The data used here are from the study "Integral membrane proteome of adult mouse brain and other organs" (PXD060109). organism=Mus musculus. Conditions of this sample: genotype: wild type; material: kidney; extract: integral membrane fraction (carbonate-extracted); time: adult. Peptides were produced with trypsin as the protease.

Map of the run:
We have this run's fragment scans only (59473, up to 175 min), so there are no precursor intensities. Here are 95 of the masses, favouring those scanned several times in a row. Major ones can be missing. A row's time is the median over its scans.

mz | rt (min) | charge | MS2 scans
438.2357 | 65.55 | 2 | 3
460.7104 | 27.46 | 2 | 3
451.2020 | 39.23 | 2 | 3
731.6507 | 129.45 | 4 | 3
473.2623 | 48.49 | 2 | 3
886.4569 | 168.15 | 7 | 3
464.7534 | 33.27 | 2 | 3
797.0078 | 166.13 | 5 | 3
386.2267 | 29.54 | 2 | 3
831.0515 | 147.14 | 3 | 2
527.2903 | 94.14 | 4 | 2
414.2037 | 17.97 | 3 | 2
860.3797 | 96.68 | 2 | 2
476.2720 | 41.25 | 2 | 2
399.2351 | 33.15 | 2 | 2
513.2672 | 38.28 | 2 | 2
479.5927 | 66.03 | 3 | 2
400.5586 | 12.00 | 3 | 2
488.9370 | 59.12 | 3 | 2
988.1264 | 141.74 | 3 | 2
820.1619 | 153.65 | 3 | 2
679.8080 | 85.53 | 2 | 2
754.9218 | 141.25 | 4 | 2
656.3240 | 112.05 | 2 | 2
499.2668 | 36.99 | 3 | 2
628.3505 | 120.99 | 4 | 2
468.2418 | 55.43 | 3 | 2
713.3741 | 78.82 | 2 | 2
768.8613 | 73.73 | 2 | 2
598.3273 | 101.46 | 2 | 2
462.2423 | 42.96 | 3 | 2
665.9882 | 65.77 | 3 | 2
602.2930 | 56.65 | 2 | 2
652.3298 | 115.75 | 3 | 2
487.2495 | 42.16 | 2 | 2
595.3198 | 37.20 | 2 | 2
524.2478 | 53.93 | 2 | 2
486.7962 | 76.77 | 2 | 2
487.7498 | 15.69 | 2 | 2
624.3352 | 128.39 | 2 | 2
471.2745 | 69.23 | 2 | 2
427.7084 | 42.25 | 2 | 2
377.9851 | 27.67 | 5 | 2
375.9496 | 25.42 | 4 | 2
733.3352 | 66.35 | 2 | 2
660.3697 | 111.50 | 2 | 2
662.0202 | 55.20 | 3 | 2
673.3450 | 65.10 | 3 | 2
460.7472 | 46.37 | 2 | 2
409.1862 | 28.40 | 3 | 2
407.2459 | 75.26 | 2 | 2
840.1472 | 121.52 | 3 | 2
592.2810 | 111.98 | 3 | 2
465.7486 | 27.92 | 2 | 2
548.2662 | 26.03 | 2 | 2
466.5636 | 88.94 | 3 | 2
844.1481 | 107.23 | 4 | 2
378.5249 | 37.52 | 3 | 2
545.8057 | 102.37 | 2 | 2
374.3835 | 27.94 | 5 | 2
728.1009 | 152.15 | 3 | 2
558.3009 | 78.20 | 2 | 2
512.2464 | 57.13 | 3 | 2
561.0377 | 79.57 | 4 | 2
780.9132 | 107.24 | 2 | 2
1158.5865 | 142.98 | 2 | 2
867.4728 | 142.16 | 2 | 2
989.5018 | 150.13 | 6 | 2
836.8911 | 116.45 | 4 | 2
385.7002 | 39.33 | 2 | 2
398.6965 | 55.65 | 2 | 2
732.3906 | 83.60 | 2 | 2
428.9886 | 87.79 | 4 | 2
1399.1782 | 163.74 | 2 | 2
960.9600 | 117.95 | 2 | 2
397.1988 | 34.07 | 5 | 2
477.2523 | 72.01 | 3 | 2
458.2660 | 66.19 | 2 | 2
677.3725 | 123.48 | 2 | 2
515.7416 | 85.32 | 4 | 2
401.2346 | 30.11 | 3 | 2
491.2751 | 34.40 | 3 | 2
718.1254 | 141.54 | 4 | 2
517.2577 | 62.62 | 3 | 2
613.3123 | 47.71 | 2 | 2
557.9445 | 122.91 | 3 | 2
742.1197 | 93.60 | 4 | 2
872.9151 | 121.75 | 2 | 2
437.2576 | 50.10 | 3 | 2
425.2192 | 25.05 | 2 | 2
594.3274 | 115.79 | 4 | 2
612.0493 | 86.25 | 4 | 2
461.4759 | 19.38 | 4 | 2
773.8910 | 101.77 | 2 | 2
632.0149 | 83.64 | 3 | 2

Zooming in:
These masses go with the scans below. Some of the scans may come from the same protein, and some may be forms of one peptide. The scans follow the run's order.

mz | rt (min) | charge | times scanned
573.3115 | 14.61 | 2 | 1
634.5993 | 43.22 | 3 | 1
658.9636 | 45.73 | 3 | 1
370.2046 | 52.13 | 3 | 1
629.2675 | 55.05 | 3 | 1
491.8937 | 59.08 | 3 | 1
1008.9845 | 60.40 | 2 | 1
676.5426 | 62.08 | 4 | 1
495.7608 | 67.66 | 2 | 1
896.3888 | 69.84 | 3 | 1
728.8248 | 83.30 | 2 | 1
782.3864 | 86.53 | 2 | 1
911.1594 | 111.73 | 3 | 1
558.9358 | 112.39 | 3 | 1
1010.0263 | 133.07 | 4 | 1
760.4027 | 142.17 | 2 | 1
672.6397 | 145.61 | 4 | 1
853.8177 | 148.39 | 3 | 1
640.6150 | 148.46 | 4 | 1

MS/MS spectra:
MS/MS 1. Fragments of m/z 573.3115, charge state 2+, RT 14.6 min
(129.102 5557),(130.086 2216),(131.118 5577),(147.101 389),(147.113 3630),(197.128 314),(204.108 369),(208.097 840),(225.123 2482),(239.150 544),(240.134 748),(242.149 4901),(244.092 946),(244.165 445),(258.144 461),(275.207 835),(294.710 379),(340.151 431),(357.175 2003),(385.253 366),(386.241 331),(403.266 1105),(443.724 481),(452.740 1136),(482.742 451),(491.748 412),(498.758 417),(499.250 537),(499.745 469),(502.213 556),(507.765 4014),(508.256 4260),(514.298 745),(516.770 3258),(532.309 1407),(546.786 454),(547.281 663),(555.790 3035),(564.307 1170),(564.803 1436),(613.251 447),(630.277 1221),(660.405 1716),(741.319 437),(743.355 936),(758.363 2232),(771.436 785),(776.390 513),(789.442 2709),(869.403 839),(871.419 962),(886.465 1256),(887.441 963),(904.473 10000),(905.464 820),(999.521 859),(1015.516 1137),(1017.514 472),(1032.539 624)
Marked peaks: [(129.10, "y1-18"), (130.09, "y1-17"), (147.11, "y1"), (240.13, "b2-18"), (258.14, "b2"), (275.21, "y2"), (385.25, "y3-18"), (386.24, "y3-17"), (403.27, "y3"), (491.75, "b8-17^2+"), (514.30, "y4-18"), (532.31, "y4"), (564.31, "precursor-18^2+"), (564.80, "precursor-17^2+"), (743.36, "b6"), (871.42, "b7"), (1017.51, "y8")]
First choice: KEVQEEQKK
Probability: 99%

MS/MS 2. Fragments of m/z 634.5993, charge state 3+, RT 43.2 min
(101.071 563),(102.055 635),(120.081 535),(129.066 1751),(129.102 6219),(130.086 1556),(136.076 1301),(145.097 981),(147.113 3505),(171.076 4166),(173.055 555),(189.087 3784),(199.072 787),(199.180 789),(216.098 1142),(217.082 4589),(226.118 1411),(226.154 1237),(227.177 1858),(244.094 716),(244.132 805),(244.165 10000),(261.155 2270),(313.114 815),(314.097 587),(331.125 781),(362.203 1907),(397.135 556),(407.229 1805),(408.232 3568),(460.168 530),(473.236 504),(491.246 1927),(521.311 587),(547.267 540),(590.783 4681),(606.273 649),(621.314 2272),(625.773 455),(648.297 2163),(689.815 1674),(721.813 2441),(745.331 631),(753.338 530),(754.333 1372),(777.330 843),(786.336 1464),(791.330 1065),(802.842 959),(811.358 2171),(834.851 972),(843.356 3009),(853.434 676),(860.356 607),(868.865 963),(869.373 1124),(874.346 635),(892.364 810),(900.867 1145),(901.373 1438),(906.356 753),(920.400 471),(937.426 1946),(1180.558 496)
Marked peaks: [(102.06, "imm. E"), (120.08, "imm. F"), (129.10, "y1-18"), (130.09, "y1-17"), (147.11, "y1"), (189.09, "a2"), (199.07, "b2-18"), (216.10, "internal TN"), (217.08, "b2"), (244.09, "internal NE"), (244.13, "y2-17"), (261.16, "y2"), (313.11, "b3-18"), (314.10, "b3-17"), (331.13, "b3"), (362.20, "y3"), (460.17, "b4"), (473.24, "y4-18"), (491.25, "y4"), (547.27, "y9^2+"), (590.78, "y10^2+"), (606.27, "y5"), (648.30, "y11^2+"), (689.82, "y12-64^2+"), (721.81, "y12^2+"), (753.34, "y6"), (754.33, "y13-64^2+"), (777.33, "y13-18^2+"), (786.34, "y13^2+"), (811.36, "y14-64^2+"), (834.85, "y14-17^2+"), (843.36, "y14^2+"), (868.87, "y15-64^2+"), (869.37, "y15-64^2+ isotope"), (892.36, "y15-17^2+"), (900.87, "y15^2+"), (901.37, "y15^2+ isotope"), (920.40, "y8-17"), (937.43, "y8"), (1180.56, "y10")]
First choice: TDNEM(+15.99)DSRPSFDETNK
Probability: 99%

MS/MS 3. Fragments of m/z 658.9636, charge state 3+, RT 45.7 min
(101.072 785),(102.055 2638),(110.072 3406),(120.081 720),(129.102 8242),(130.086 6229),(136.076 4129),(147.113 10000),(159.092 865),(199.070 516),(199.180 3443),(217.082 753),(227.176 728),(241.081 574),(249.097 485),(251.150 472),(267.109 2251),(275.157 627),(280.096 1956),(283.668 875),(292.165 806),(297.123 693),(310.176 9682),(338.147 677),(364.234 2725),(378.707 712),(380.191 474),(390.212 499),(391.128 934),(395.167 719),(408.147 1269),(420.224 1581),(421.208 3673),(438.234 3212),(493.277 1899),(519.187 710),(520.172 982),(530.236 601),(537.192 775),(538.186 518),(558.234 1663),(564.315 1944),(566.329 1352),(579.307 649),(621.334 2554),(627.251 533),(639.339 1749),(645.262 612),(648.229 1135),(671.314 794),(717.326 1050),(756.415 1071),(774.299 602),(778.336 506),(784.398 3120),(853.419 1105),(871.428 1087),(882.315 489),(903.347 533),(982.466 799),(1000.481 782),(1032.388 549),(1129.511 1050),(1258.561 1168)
Marked peaks: [(101.07, "imm. Q"), (102.06, "imm. E"), (110.07, "imm. H"), (129.10, "y1-18"), (130.09, "y1-17"), (136.08, "imm. Y"), (147.11, "y1"), (199.07, "internal SE-18"), (199.18, "a2"), (217.08, "internal SE"), (227.18, "b2"), (249.10, "internal HE-18"), (251.15, "internal IH"), (267.11, "internal HE"), (275.16, "y4-17^2+"), (280.10, "internal C(+47.98)K"), (283.67, "y4^2+"), (292.17, "y2-18"), (310.18, "y2"), (338.15, "internal HEA"), (364.23, "b3"), (380.19, "internal IHE"), (395.17, "internal HEAG"), (420.22, "y3-18"), (421.21, "y3-17"), (438.23, "y3"), (493.28, "b4"), (564.32, "b5"), (566.33, "y4"), (621.33, "b6"), (717.33, "y5"), (784.40, "b7"), (853.42, "b8-18"), (871.43, "b8"), (982.47, "b9-18"), (1000.48, "b9"), (1129.51, "b10"), (1258.56, "b11")]
First choice: IIHEAGYSEEEC(+47.98)KQYK
Probability: 90%

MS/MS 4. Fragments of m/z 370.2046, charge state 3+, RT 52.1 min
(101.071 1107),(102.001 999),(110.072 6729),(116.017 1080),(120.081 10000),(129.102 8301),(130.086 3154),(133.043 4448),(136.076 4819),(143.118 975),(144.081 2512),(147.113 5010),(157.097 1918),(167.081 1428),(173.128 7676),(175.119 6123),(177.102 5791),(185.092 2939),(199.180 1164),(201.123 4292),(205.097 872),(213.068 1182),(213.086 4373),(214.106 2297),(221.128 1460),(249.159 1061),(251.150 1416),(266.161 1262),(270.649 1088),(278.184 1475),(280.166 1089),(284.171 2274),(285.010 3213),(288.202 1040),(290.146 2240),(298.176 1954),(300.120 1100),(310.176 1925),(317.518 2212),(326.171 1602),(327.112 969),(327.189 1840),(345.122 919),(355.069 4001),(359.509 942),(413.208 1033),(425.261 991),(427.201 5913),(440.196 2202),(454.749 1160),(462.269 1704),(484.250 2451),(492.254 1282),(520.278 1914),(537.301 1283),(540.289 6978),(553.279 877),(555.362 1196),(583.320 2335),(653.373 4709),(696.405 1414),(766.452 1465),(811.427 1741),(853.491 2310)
Marked peaks: [(110.07, "imm. H"), (129.10, "y1-18"), (130.09, "y1-17"), (147.11, "y1"), (173.13, "a2"), (201.12, "b2"), (266.16, "y2-18"), (280.17, "b3-18"), (284.17, "y2"), (298.18, "b3"), (300.12, "internal SPD"), (326.17, "internal PDI"), (413.21, "b4"), (454.75, "y8^2+"), (484.25, "y4"), (583.32, "y5"), (811.43, "y7")]
First choice: LSPDIVAEHK
Probability: 99%
Probable co-eluting peptide: C(+57.02)PSIILHDR, 3+, precursor 370.86. Ions: y1 175.12, y2 290.15, b3 345.12, y4 540.29, y5 653.37, y6 766.45, y7 853.49

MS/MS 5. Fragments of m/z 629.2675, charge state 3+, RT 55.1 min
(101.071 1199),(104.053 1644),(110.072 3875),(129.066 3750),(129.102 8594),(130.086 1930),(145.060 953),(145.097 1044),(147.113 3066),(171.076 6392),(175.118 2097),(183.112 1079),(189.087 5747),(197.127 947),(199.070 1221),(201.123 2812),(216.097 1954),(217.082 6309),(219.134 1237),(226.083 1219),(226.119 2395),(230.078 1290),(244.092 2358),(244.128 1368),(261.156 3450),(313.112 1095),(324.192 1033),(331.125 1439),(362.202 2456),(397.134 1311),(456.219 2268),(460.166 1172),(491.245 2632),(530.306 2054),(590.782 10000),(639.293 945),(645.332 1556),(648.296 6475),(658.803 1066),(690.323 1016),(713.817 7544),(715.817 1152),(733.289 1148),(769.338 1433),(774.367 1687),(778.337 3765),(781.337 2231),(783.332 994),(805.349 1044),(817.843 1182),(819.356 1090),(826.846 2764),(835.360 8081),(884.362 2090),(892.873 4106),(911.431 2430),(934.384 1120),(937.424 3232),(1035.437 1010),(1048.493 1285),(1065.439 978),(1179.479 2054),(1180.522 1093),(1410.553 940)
Against scan 2, the neutral mass is about 16.00 Da lighter. Recurring here: that scan's b4, y1, y2, y3, y4, y8, y10^2+ and y11^2+. Shifted by that mass, divided by the ion's charge: scan 2's y12^2+ to 713.82, y13^2+ to 778.34, y14^2+ to 835.36, y15^2+ to 892.87.
Marked peaks: [(104.05, "imm. M"), (129.10, "y1-18"), (130.09, "y1-17"), (147.11, "y1"), (189.09, "a2"), (199.07, "b2-18"), (216.10, "internal TN"), (217.08, "b2"), (226.08, "internal NE-18"), (230.08, "internal DN"), (244.09, "internal NE"), (244.13, "y2-17"), (261.16, "y2"), (313.11, "b3-18"), (331.13, "b3"), (362.20, "y3"), (456.22, "internal DSRP"), (460.17, "b4"), (491.25, "y4"), (590.78, "y10^2+"), (639.29, "y11-18^2+"), (648.30, "y11^2+"), (713.82, "y12^2+"), (769.34, "y13-18^2+"), (778.34, "y13^2+"), (826.85, "y14-17^2+"), (835.36, "y14^2+"), (884.36, "y15-17^2+"), (892.87, "y15^2+"), (937.42, "y8")]
First choice: TDNEMDSRPSFDETNK
Probability: 99%

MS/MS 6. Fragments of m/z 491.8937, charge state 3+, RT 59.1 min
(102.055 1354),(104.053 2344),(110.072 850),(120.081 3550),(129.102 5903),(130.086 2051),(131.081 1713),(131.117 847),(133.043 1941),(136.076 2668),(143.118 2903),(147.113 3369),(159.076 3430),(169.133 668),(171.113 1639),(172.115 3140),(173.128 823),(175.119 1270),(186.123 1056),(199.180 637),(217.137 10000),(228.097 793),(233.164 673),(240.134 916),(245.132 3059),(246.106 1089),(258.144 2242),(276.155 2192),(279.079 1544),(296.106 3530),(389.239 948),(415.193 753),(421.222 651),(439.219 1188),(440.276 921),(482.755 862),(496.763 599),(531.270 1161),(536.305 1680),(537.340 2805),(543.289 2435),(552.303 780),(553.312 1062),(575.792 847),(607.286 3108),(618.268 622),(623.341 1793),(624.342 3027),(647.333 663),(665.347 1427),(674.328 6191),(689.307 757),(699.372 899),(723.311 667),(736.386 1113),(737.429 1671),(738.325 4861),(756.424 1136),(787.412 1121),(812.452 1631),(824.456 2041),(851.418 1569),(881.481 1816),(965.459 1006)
Marked peaks: [(102.06, "imm. E"), (120.08, "imm. F"), (129.10, "y1-18"), (130.09, "y1-17"), (133.04, "a1"), (136.08, "imm. Y"), (147.11, "y1"), (246.11, "b4-18^2+"), (258.14, "y2-18"), (276.16, "y2"), (296.11, "a2"), (389.24, "y3"), (415.19, "internal GKND"), (536.31, "y4"), (575.79, "y10^2+"), (647.33, "y5-18"), (665.35, "y5"), (736.39, "y6"), (851.42, "y7"), (965.46, "y8")]
First choice: C(+57.02)YGKNDAEFLEK
Probability: 99%

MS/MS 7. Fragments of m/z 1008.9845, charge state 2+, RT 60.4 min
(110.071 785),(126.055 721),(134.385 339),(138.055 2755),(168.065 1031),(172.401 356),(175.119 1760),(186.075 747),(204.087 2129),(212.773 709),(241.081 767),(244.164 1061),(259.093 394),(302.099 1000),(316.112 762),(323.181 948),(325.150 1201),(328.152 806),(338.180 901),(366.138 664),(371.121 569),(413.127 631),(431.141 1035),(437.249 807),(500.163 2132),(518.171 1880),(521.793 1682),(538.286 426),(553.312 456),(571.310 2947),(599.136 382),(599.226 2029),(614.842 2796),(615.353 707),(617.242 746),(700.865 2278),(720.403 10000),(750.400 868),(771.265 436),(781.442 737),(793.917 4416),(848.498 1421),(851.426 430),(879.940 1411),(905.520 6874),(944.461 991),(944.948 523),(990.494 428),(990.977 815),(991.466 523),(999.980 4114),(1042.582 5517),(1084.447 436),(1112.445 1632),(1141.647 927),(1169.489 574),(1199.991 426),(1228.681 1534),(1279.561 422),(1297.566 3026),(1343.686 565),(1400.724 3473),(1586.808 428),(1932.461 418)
Marked peaks: [(110.07, "imm. H"), (175.12, "y1"), (241.08, "b2-18"), (259.09, "b2"), (302.10, "internal EGD"), (316.11, "b3"), (323.18, "internal HGK"), (338.18, "y2"), (413.13, "b4-18"), (431.14, "b4"), (437.25, "y3"), (500.16, "b5-18"), (518.17, "b5"), (521.79, "y9^2+"), (599.23, "b6-18"), (614.84, "y11^2+"), (617.24, "b6"), (700.87, "y13^2+"), (720.40, "y6"), (750.40, "y14^2+"), (793.92, "y15^2+"), (848.50, "y7"), (851.43, "y16^2+"), (879.94, "y17^2+"), (905.52, "y8"), (944.46, "y18^2+"), (999.98, "precursor-18^2+"), (1042.58, "y9"), (1084.45, "a11"), (1112.45, "b11"), (1141.65, "y10"), (1228.68, "y11"), (1279.56, "b13-18"), (1297.57, "b13"), (1400.72, "y13"), (1586.81, "y15")]
First choice: (+42.01)-SEGDSVGDSVHGKPSVVYR
Probability: 99%

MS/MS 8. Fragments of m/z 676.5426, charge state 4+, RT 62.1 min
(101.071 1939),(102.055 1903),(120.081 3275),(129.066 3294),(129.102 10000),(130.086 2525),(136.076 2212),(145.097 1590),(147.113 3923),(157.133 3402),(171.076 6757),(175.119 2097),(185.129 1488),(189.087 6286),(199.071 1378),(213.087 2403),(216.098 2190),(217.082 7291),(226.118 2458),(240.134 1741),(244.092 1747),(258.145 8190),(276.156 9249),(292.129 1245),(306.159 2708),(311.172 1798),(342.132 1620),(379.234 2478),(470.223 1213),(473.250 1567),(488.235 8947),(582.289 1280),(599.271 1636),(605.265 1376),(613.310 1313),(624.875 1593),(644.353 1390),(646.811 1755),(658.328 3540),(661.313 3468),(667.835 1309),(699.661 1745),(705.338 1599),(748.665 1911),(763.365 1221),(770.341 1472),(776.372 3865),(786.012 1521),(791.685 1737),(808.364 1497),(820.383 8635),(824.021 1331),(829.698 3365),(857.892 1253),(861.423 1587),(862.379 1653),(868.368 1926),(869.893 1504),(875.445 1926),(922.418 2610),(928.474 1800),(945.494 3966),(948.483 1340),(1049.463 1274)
Marked peaks: [(101.07, "imm. Q"), (102.06, "imm. E"), (120.08, "imm. F"), (129.10, "y1-18"), (130.09, "y1-17"), (147.11, "y1"), (189.09, "a2"), (199.07, "b2-18"), (213.09, "internal PD"), (216.10, "internal TN"), (217.08, "b2"), (226.12, "internal QP"), (244.09, "internal NE"), (258.15, "y2-18"), (276.16, "y2"), (342.13, "internal PDE"), (470.22, "y4-18"), (488.24, "y4"), (582.29, "y10^2+"), (599.27, "y5-17"), (646.81, "y11^2+"), (661.31, "y17^3+"), (699.66, "y18^3+"), (748.67, "y19^3+"), (763.37, "y6"), (791.69, "y20^3+"), (820.38, "y7"), (829.70, "y21^3+"), (869.89, "y15^2+"), (948.48, "y8")]
First choice: TDNEM(+15.99)DSRPSFDETNKGFQPDEK
Probability: 99%

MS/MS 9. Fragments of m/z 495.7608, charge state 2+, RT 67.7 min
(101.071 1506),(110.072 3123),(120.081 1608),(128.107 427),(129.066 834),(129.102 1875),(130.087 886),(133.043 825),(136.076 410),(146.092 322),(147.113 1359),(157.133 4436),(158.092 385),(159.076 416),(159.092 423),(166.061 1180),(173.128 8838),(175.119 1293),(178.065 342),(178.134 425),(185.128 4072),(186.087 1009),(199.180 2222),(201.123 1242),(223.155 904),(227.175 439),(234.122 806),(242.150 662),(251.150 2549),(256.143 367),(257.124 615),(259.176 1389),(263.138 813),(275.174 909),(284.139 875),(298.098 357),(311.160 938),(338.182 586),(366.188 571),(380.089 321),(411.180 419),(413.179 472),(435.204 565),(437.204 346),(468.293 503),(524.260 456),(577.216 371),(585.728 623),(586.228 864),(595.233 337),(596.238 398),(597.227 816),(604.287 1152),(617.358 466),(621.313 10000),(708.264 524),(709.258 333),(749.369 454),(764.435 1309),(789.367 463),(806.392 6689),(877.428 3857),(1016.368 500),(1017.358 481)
Marked peaks: [(101.07, "imm. Q"), (129.07, "internal AG"), (136.08, "imm. Y"), (157.13, "a2"), (158.09, "y1-17"), (159.09, "imm. W"), (175.12, "y1"), (185.13, "b2"), (186.09, "internal GQ"), (242.15, "b3"), (256.14, "internal PW-28"), (257.12, "internal AGQ"), (284.14, "internal PW"), (311.16, "y4^2+"), (338.18, "y2"), (524.26, "y3"), (604.29, "y4-17"), (621.31, "y4"), (749.37, "y5"), (789.37, "y6-17"), (806.39, "y6"), (877.43, "y7")]
First choice: LAGQPWYR
Probability: 99%

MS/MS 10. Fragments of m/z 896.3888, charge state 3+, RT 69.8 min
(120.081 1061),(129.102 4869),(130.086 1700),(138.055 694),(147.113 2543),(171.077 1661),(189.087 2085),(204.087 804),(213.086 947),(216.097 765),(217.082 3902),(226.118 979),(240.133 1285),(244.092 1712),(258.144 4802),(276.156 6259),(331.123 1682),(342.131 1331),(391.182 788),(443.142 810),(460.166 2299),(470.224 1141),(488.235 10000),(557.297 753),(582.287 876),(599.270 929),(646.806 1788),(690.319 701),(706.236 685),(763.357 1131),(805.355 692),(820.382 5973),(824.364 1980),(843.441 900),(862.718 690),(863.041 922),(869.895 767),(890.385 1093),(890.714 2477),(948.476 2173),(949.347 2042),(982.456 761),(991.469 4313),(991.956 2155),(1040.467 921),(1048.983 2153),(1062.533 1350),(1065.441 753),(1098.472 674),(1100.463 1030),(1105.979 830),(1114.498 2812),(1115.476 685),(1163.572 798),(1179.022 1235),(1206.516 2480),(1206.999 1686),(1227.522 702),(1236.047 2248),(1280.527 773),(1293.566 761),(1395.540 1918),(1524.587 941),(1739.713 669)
Against scan 8, this peptide measures about 16.00 Da lighter. The peaks in common include that scan's y2, y4, y6, y7, y8, y10^2+, y11^2+ and y15^2+. Shifted by that mass, divided by the ion's charge: that scan's y21^3+ to 824.36.
Marked peaks: [(120.08, "imm. F"), (129.10, "y1-18"), (130.09, "y1-17"), (147.11, "y1"), (189.09, "a2"), (213.09, "internal PD"), (216.10, "internal TN"), (217.08, "b2"), (226.12, "internal QP"), (244.09, "internal NE"), (258.14, "y2-18"), (276.16, "y2"), (331.12, "b3"), (342.13, "internal PDE"), (391.18, "y3"), (443.14, "b4-17"), (460.17, "b4"), (470.22, "y4-18"), (488.24, "y4"), (582.29, "y10^2+"), (599.27, "y5-17"), (646.81, "y11^2+"), (706.24, "b6"), (763.36, "y6"), (820.38, "y7"), (824.36, "y21^3+"), (869.90, "y15^2+"), (890.39, "precursor-18^3+"), (890.71, "precursor-17^3+"), (948.48, "y8"), (982.46, "y17-18^2+"), (991.47, "y17^2+"), (1040.47, "y18-17^2+"), (1048.98, "y18^2+"), (1062.53, "y9"), (1100.46, "b19^2+"), (1105.98, "y19-17^2+"), (1114.50, "y19^2+"), (1163.57, "y10"), (1179.02, "y20^2+"), (1206.52, "b21^2+"), (1227.52, "y21-17^2+"), (1236.05, "y21^2+"), (1280.53, "b11"), (1293.57, "y22^2+"), (1395.54, "b12"), (1524.59, "b13")]
First choice: TDNEMDSRPSFDETNKGFQPDEK
Probability: 99%

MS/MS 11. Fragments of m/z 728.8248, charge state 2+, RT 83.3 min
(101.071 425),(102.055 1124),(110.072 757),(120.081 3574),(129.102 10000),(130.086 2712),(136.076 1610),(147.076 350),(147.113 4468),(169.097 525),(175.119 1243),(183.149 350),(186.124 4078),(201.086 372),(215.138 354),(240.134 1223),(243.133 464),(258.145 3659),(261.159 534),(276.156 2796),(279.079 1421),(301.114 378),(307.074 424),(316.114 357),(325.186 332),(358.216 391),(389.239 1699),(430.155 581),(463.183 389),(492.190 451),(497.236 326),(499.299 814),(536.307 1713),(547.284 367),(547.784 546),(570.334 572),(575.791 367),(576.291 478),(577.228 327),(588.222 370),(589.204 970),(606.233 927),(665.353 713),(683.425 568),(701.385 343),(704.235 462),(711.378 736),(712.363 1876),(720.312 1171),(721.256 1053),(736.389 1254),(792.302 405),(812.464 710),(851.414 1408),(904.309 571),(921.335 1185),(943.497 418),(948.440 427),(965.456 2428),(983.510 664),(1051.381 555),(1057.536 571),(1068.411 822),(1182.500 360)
Against scan 6, this peptide measures about 17.02 Da lighter. Recurring here: that scan's y2, y3, y4, y5, y6, y7, y8 and y10^2+.
Marked peaks: [(102.06, "imm. E"), (120.08, "imm. F"), (129.10, "y1-18"), (130.09, "y1-17"), (136.08, "imm. Y"), (147.11, "y1"), (186.12, "internal GK"), (201.09, "internal AE"), (215.14, "internal LE-28"), (243.13, "internal LE"), (258.15, "y2-18"), (261.16, "internal FL"), (276.16, "y2"), (279.08, "a2"), (301.11, "internal NDA"), (307.07, "b2"), (316.11, "internal DAE"), (389.24, "y3"), (430.16, "internal NDAE"), (463.18, "internal DAEF"), (492.19, "b4"), (536.31, "y4"), (547.28, "y9^2+"), (575.79, "y10^2+"), (576.29, "y10^2+ isotope"), (588.22, "b5-18"), (589.20, "b5-17"), (606.23, "b5"), (665.35, "y5"), (704.24, "b6-17"), (720.31, "precursor-17^2+"), (721.26, "b6"), (736.39, "y6"), (792.30, "b7"), (851.41, "y7"), (904.31, "b8-17"), (921.34, "b8"), (948.44, "y8-17"), (965.46, "y8"), (1051.38, "b9-17"), (1068.41, "b9")]
First choice: C(+39.99)YGKNDAEFLEK
Probability: 75%

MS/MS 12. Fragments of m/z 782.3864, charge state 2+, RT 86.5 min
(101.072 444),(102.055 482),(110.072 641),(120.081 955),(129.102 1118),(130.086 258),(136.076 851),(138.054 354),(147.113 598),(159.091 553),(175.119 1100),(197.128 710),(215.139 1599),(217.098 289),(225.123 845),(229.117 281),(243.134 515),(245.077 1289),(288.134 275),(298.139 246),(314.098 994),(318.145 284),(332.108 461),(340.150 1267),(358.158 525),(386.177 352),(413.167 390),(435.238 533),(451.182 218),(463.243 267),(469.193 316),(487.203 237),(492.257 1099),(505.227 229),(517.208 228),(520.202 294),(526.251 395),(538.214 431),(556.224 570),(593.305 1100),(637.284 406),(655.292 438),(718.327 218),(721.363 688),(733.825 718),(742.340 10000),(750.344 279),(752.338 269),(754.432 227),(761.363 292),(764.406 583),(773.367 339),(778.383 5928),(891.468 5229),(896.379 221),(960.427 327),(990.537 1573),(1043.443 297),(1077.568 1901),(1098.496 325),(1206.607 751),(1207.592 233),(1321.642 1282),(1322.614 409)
Marked peaks: [(101.07, "imm. Q"), (102.06, "a1"), (136.08, "imm. Y"), (175.12, "y1"), (215.14, "a2"), (225.12, "b2-18"), (229.12, "internal LD"), (243.13, "b2"), (245.08, "internal DE"), (314.10, "internal DES-18"), (318.15, "internal GPY"), (332.11, "internal DES"), (340.15, "b3-18"), (358.16, "b3"), (435.24, "y3"), (469.19, "b4-18"), (487.20, "b4"), (492.26, "y4"), (556.22, "b5-18"), (593.31, "y5"), (655.29, "b6-18"), (721.36, "y6"), (761.36, "y7-17"), (778.38, "y7"), (891.47, "y8"), (990.54, "y9"), (1077.57, "y10"), (1206.61, "y11"), (1321.64, "y12")]
First choice: ELDESVLGQTGPYR
Probability: 99%

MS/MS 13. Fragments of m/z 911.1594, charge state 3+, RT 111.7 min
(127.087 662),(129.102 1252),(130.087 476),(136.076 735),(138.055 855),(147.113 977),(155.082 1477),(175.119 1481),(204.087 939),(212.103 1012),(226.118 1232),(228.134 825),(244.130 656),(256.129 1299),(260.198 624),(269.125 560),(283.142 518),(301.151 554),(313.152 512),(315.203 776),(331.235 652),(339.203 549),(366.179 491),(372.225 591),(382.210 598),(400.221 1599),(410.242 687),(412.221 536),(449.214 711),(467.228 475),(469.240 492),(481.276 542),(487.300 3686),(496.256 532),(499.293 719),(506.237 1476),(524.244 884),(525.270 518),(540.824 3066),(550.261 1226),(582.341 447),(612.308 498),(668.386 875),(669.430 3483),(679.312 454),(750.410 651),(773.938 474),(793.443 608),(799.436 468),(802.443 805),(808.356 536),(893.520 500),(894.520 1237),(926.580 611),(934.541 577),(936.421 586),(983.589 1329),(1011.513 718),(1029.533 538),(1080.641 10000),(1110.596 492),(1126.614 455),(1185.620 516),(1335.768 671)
Marked peaks: [(127.09, "internal GP-28"), (129.10, "y1-18"), (130.09, "y1-17"), (147.11, "y1"), (155.08, "internal GP"), (212.10, "internal GPG"), (226.12, "b3-18"), (244.13, "b3"), (256.13, "internal PGT"), (260.20, "y2"), (269.13, "internal GPGG"), (301.15, "internal SGVG"), (313.15, "internal GPGT"), (331.24, "y3"), (339.20, "internal LPQ"), (366.18, "internal PGGPG"), (372.23, "a5"), (382.21, "b5-18"), (400.22, "b5"), (410.24, "internal PQLA"), (412.22, "internal PGGSL"), (467.23, "internal PGGPGT"), (481.28, "b6-18"), (499.29, "b6"), (540.82, "y11^2+"), (582.34, "y12-18^2+"), (668.39, "y14^2+"), (669.43, "y6"), (773.94, "y17^2+"), (793.44, "y18-18^2+"), (799.44, "b10"), (802.44, "y18^2+"), (926.58, "y9"), (983.59, "y10"), (1011.51, "b12-18"), (1029.53, "b12"), (1080.64, "y11"), (1110.60, "b13-18"), (1185.62, "b14"), (1335.77, "y14")]
First choice: VSGVGVSGGVETVGPGGPGTPGGSLPQLALK
Probability: 99%

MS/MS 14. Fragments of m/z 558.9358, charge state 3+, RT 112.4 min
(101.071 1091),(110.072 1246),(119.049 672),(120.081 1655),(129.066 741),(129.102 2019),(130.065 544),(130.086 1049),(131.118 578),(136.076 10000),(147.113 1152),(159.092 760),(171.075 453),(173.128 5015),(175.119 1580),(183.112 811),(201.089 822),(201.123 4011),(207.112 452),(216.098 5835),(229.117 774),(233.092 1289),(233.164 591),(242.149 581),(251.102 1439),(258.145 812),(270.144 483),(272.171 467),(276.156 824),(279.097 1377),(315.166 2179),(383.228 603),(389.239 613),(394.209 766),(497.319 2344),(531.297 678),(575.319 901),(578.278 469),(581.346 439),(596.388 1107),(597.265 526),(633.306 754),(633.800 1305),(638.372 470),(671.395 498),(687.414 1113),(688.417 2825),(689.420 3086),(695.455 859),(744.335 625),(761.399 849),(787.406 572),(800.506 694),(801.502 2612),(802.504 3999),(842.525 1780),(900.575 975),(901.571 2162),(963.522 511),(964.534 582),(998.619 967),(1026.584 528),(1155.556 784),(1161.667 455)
Marked peaks: [(101.07, "imm. Q"), (110.07, "imm. H"), (129.10, "y1-18"), (130.09, "y1-17"), (136.08, "imm. Y"), (147.11, "y1"), (159.09, "imm. W"), (251.10, "a2"), (258.15, "y2-18"), (276.16, "y2"), (279.10, "b2"), (389.24, "y3"), (575.32, "y4"), (578.28, "y9^2+"), (633.31, "y10-18^2+"), (633.80, "y10-17^2+"), (761.40, "y5"), (1155.56, "y9")]
First choice: YDIQADAHWWLEK
Probability: 99%

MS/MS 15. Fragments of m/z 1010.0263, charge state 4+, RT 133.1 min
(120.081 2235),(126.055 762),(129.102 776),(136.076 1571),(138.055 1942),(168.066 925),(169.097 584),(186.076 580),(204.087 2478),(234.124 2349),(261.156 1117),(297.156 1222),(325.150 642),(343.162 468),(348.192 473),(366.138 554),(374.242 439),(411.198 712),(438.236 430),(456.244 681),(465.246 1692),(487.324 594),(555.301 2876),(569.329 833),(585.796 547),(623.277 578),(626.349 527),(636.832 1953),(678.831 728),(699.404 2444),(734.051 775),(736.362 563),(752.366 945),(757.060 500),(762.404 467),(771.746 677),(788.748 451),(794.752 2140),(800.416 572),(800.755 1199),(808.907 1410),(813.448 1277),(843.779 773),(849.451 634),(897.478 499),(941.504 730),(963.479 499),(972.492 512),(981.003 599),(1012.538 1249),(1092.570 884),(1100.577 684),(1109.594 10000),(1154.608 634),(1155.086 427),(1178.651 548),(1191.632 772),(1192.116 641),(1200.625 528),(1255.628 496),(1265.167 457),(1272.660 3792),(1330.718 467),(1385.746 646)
Marked peaks: none
First choice: no reliable match

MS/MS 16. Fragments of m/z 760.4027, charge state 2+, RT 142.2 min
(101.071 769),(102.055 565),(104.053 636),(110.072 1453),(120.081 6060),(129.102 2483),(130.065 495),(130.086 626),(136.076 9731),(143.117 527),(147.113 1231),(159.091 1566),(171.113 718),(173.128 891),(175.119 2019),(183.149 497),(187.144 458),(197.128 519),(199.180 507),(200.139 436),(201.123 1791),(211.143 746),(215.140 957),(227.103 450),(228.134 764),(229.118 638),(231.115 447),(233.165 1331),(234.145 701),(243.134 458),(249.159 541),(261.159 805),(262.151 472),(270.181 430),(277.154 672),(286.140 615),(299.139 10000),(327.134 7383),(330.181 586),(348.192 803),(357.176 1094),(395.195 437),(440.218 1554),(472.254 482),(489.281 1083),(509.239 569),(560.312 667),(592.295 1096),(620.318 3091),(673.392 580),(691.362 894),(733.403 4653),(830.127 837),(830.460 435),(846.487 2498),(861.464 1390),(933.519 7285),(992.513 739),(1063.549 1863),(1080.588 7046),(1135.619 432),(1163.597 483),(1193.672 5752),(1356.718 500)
Marked peaks: [(104.05, "imm. M"), (120.08, "imm. F"), (136.08, "imm. Y"), (173.13, "internal SL-28"), (175.12, "y1"), (200.14, "internal NL-28"), (201.12, "internal SL"), (228.13, "internal NL"), (233.17, "internal LF-28"), (249.16, "internal YL-28"), (261.16, "internal LF"), (262.15, "y2"), (277.15, "internal YL"), (299.14, "a2"), (327.13, "b2"), (330.18, "internal LFS-18"), (348.19, "internal LFS"), (440.22, "b3"), (472.25, "y4-17"), (489.28, "y4"), (620.32, "y5"), (733.40, "y6"), (846.49, "y7"), (933.52, "y8"), (1080.59, "y9"), (1193.67, "y10")]
First choice: YYLFSLIMNLSR
Probability: 99%

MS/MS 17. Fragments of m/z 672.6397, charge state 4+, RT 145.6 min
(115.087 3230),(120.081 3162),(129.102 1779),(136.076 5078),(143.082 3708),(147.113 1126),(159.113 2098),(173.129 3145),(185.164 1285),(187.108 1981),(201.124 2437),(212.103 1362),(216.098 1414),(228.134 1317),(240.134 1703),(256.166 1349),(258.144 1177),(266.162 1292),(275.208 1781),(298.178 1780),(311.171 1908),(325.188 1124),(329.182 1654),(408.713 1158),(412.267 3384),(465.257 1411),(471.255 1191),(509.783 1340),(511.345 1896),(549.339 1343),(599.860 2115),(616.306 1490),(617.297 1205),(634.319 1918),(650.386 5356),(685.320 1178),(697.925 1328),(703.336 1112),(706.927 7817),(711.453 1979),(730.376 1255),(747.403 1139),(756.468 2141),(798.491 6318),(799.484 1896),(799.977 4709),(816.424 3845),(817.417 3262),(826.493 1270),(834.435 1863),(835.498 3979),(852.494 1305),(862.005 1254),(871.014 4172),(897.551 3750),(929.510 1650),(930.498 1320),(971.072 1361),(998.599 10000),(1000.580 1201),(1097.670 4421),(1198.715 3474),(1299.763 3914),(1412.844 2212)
Marked peaks: [(115.09, "a2"), (129.10, "y1-18"), (136.08, "imm. Y"), (143.08, "b2"), (147.11, "y1"), (159.11, "internal SV-28"), (173.13, "internal LS-28"), (187.11, "internal SV"), (201.12, "internal LS"), (216.10, "internal NT"), (228.13, "internal LN"), (240.13, "internal ASV-18"), (256.17, "b3"), (258.14, "internal ASV"), (266.16, "internal HK"), (275.21, "y2"), (311.17, "internal LNT-18"), (329.18, "internal LNT"), (412.27, "y3"), (471.26, "b5"), (549.34, "y10^2+"), (599.86, "y11^2+"), (616.31, "b6-18"), (617.30, "b6-17"), (634.32, "b6"), (650.39, "y12^2+"), (697.93, "y13-18^2+"), (706.93, "y13^2+"), (711.45, "y6"), (730.38, "b7-17"), (747.40, "b7"), (756.47, "y14^2+"), (798.49, "y7"), (799.98, "y15^2+"), (816.42, "b8-18"), (817.42, "b8-17"), (826.49, "y16-18^2+"), (834.44, "b8"), (835.50, "y16^2+"), (862.01, "y17-18^2+"), (871.01, "y17^2+"), (897.55, "y8"), (929.51, "b9-18"), (930.50, "b9-17"), (971.07, "y19^2+"), (998.60, "y9"), (1097.67, "y10"), (1198.72, "y11"), (1299.76, "y12"), (1412.84, "y13")]
First choice: AALNTYLSLAASVLTTVTVSSIVHKK
Probability: 99%

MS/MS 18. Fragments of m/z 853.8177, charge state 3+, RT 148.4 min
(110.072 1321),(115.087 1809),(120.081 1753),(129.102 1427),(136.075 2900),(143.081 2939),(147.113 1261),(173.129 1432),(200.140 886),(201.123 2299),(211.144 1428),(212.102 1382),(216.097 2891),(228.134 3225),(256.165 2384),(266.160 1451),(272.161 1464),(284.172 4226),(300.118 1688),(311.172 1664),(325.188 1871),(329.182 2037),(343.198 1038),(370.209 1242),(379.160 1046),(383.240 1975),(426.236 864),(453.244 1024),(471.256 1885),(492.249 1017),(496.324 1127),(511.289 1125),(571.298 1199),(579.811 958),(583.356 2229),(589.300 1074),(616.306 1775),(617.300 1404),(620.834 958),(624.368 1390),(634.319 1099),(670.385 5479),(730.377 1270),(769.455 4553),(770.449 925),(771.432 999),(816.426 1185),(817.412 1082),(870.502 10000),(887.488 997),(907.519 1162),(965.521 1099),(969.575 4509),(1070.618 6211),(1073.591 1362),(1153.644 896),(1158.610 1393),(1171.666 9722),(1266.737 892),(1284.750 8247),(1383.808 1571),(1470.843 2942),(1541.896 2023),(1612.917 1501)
Relative to scan 17, this peptide measures about 128.10 Da lighter. The peaks in common include scan 17's b2, b3, b5, b6 and y1. Shifted by that mass: scan 17's y3 to 284.17 (y2 here), y6 to 583.36 (y5 here), y7 to 670.39 (y6 here), y8 to 769.46 (y7 here), y9 to 870.50 (y8 here).
Marked peaks: [(110.07, "imm. H"), (115.09, "a2"), (129.10, "y1-18"), (136.08, "imm. Y"), (143.08, "b2"), (147.11, "y1"), (173.13, "internal LS-28"), (200.14, "internal LN-28"), (201.12, "internal LS"), (216.10, "internal NT"), (228.13, "internal LN"), (256.17, "b3"), (266.16, "y2-18"), (272.16, "internal SLA"), (284.17, "y2"), (311.17, "internal LNT-18"), (329.18, "internal LNT"), (343.20, "internal SLAA"), (370.21, "b4"), (379.16, "internal NTY"), (383.24, "y3"), (453.24, "b5-18"), (471.26, "b5"), (496.32, "y4"), (583.36, "y5"), (616.31, "b6-18"), (634.32, "b6"), (670.39, "y6"), (730.38, "b7-17"), (769.46, "y7"), (816.43, "b8-18"), (817.41, "b8-17"), (870.50, "y8"), (969.58, "y9"), (1070.62, "y10"), (1158.61, "b12-18"), (1171.67, "y11"), (1266.74, "y12-18"), (1284.75, "y12"), (1383.81, "y13"), (1470.84, "y14"), (1541.90, "y15"), (1612.92, "y16")]
First choice: AALNTYLSLAASVLTTVTVSSIVHK
Probability: 99%

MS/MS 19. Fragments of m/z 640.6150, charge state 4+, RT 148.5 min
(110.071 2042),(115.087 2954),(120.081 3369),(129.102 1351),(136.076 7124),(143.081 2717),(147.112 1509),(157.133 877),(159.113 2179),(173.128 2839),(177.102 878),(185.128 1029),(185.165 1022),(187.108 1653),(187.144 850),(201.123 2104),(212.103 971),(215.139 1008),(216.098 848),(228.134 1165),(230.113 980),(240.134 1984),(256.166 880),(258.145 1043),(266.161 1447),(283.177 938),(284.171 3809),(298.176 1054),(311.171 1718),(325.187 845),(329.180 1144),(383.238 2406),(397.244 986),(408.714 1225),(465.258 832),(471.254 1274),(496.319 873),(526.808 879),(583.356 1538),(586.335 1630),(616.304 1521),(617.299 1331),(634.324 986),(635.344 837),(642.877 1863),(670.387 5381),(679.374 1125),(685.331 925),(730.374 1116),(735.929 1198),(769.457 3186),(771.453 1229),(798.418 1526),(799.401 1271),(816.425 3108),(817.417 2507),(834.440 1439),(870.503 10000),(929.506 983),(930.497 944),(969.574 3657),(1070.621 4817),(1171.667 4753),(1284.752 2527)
The same neutral mass as scan 18, at another charge and at about the same time. Recurring here: scan 18's y5, y6, y7, y8, y9, y10, y11 and y12.
Marked peaks: [(110.07, "imm. H"), (115.09, "a2"), (129.10, "y1-18"), (136.08, "imm. Y"), (143.08, "b2"), (147.11, "y1"), (157.13, "internal AL-28"), (159.11, "internal SV-28"), (173.13, "internal LS-28"), (185.13, "internal AL"), (187.11, "internal SV"), (187.14, "internal LT-28"), (201.12, "internal LS"), (212.10, "internal AAS-18"), (215.14, "internal LT"), (216.10, "internal NT"), (228.13, "internal LN"), (230.11, "internal AAS"), (240.13, "internal ASV-18"), (256.17, "b3"), (258.15, "internal ASV"), (266.16, "y2-18"), (283.18, "y5-18^2+"), (284.17, "y2"), (311.17, "internal LNT-18"), (329.18, "internal LNT"), (383.24, "y3"), (471.25, "b5"), (496.32, "y4"), (526.81, "y10-18^2+"), (583.36, "y5"), (586.34, "y11^2+"), (616.30, "b6-18"), (617.30, "b6-17"), (634.32, "b6"), (642.88, "y12^2+"), (670.39, "y6"), (730.37, "b7-17"), (735.93, "y14^2+"), (769.46, "y7"), (771.45, "y15^2+"), (816.43, "b8-18"), (817.42, "b8-17"), (834.44, "b8"), (870.50, "y8"), (929.51, "b9-18"), (930.50, "b9-17"), (969.57, "y9"), (1070.62, "y10"), (1171.67, "y11"), (1284.75, "y12")]
First choice: AALNTYLSLAASVLTTVTVSSIVHK
Probability: 99%

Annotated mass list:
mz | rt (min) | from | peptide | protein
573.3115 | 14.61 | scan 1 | KEVQEEQKK | Nqo1
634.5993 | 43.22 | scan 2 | TDNEM(+15.99)DSRPSFDETNK | Slc10a2
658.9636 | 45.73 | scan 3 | IIHEAGYSEEEC(+47.98)KQYK | Gnai1
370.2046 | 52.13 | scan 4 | LSPDIVAEHK | Nqo1
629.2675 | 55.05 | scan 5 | TDNEMDSRPSFDETNK | Slc10a2
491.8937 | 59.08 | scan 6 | C(+57.02)YGKNDAEFLEK | Slc10a2
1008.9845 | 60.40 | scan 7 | (+42.01)-SEGDSVGDSVHGKPSVVYR | Rer1
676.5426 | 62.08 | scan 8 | TDNEM(+15.99)DSRPSFDETNKGFQPDEK | Slc10a2
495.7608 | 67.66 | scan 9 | LAGQPWYR | Slc10a2
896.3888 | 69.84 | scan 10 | TDNEMDSRPSFDETNKGFQPDEK | Slc10a2
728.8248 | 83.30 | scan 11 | C(+39.99)YGKNDAEFLEK (uncertain) | Slc10a2, if the peptide is right
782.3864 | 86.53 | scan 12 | ELDESVLGQTGPYR | Timm44
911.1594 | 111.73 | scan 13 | VSGVGVSGGVETVGPGGPGTPGGSLPQLALK | Pex11b
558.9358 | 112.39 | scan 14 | YDIQADAHWWLEK | Rhcg
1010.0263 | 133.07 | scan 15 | unknown | -
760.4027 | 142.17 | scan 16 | YYLFSLIMNLSR | Pex11b
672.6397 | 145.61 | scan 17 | AALNTYLSLAASVLTTVTVSSIVHKK | Rhcg
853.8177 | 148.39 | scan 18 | AALNTYLSLAASVLTTVTVSSIVHK | Rhcg
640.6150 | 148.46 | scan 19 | AALNTYLSLAASVLTTVTVSSIVHK | Rhcg

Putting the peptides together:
- Scans 1 and 4: 2 peptides of NAD(P)H dehydrogenase [quinone] 1 (Nqo1, Q64669). These scans cover residues 81-90 and 241-249 of its 274 residues.
- Scans 2, 5, 6, 8, 9 and 10: 4 peptides of Ileal sodium/bile acid cotransporter (Slc10a2, P70172). These scans cover residues 247-254 and 314-348 of its 348 residues. Scan 11 may belong here too.
- Scans 13 and 16: 2 peptides of Peroxisomal membrane protein 11B (Pex11b, Q9Z210). These scans cover residues 126-137 and 159-189 of its 259 residues.
- Scans 14, 17, 18 and 19: 3 peptides of Ammonium transporter Rh type C (Rhcg, Q9QXP0). These scans cover residues 32-44 and 250-275 of its 498 residues.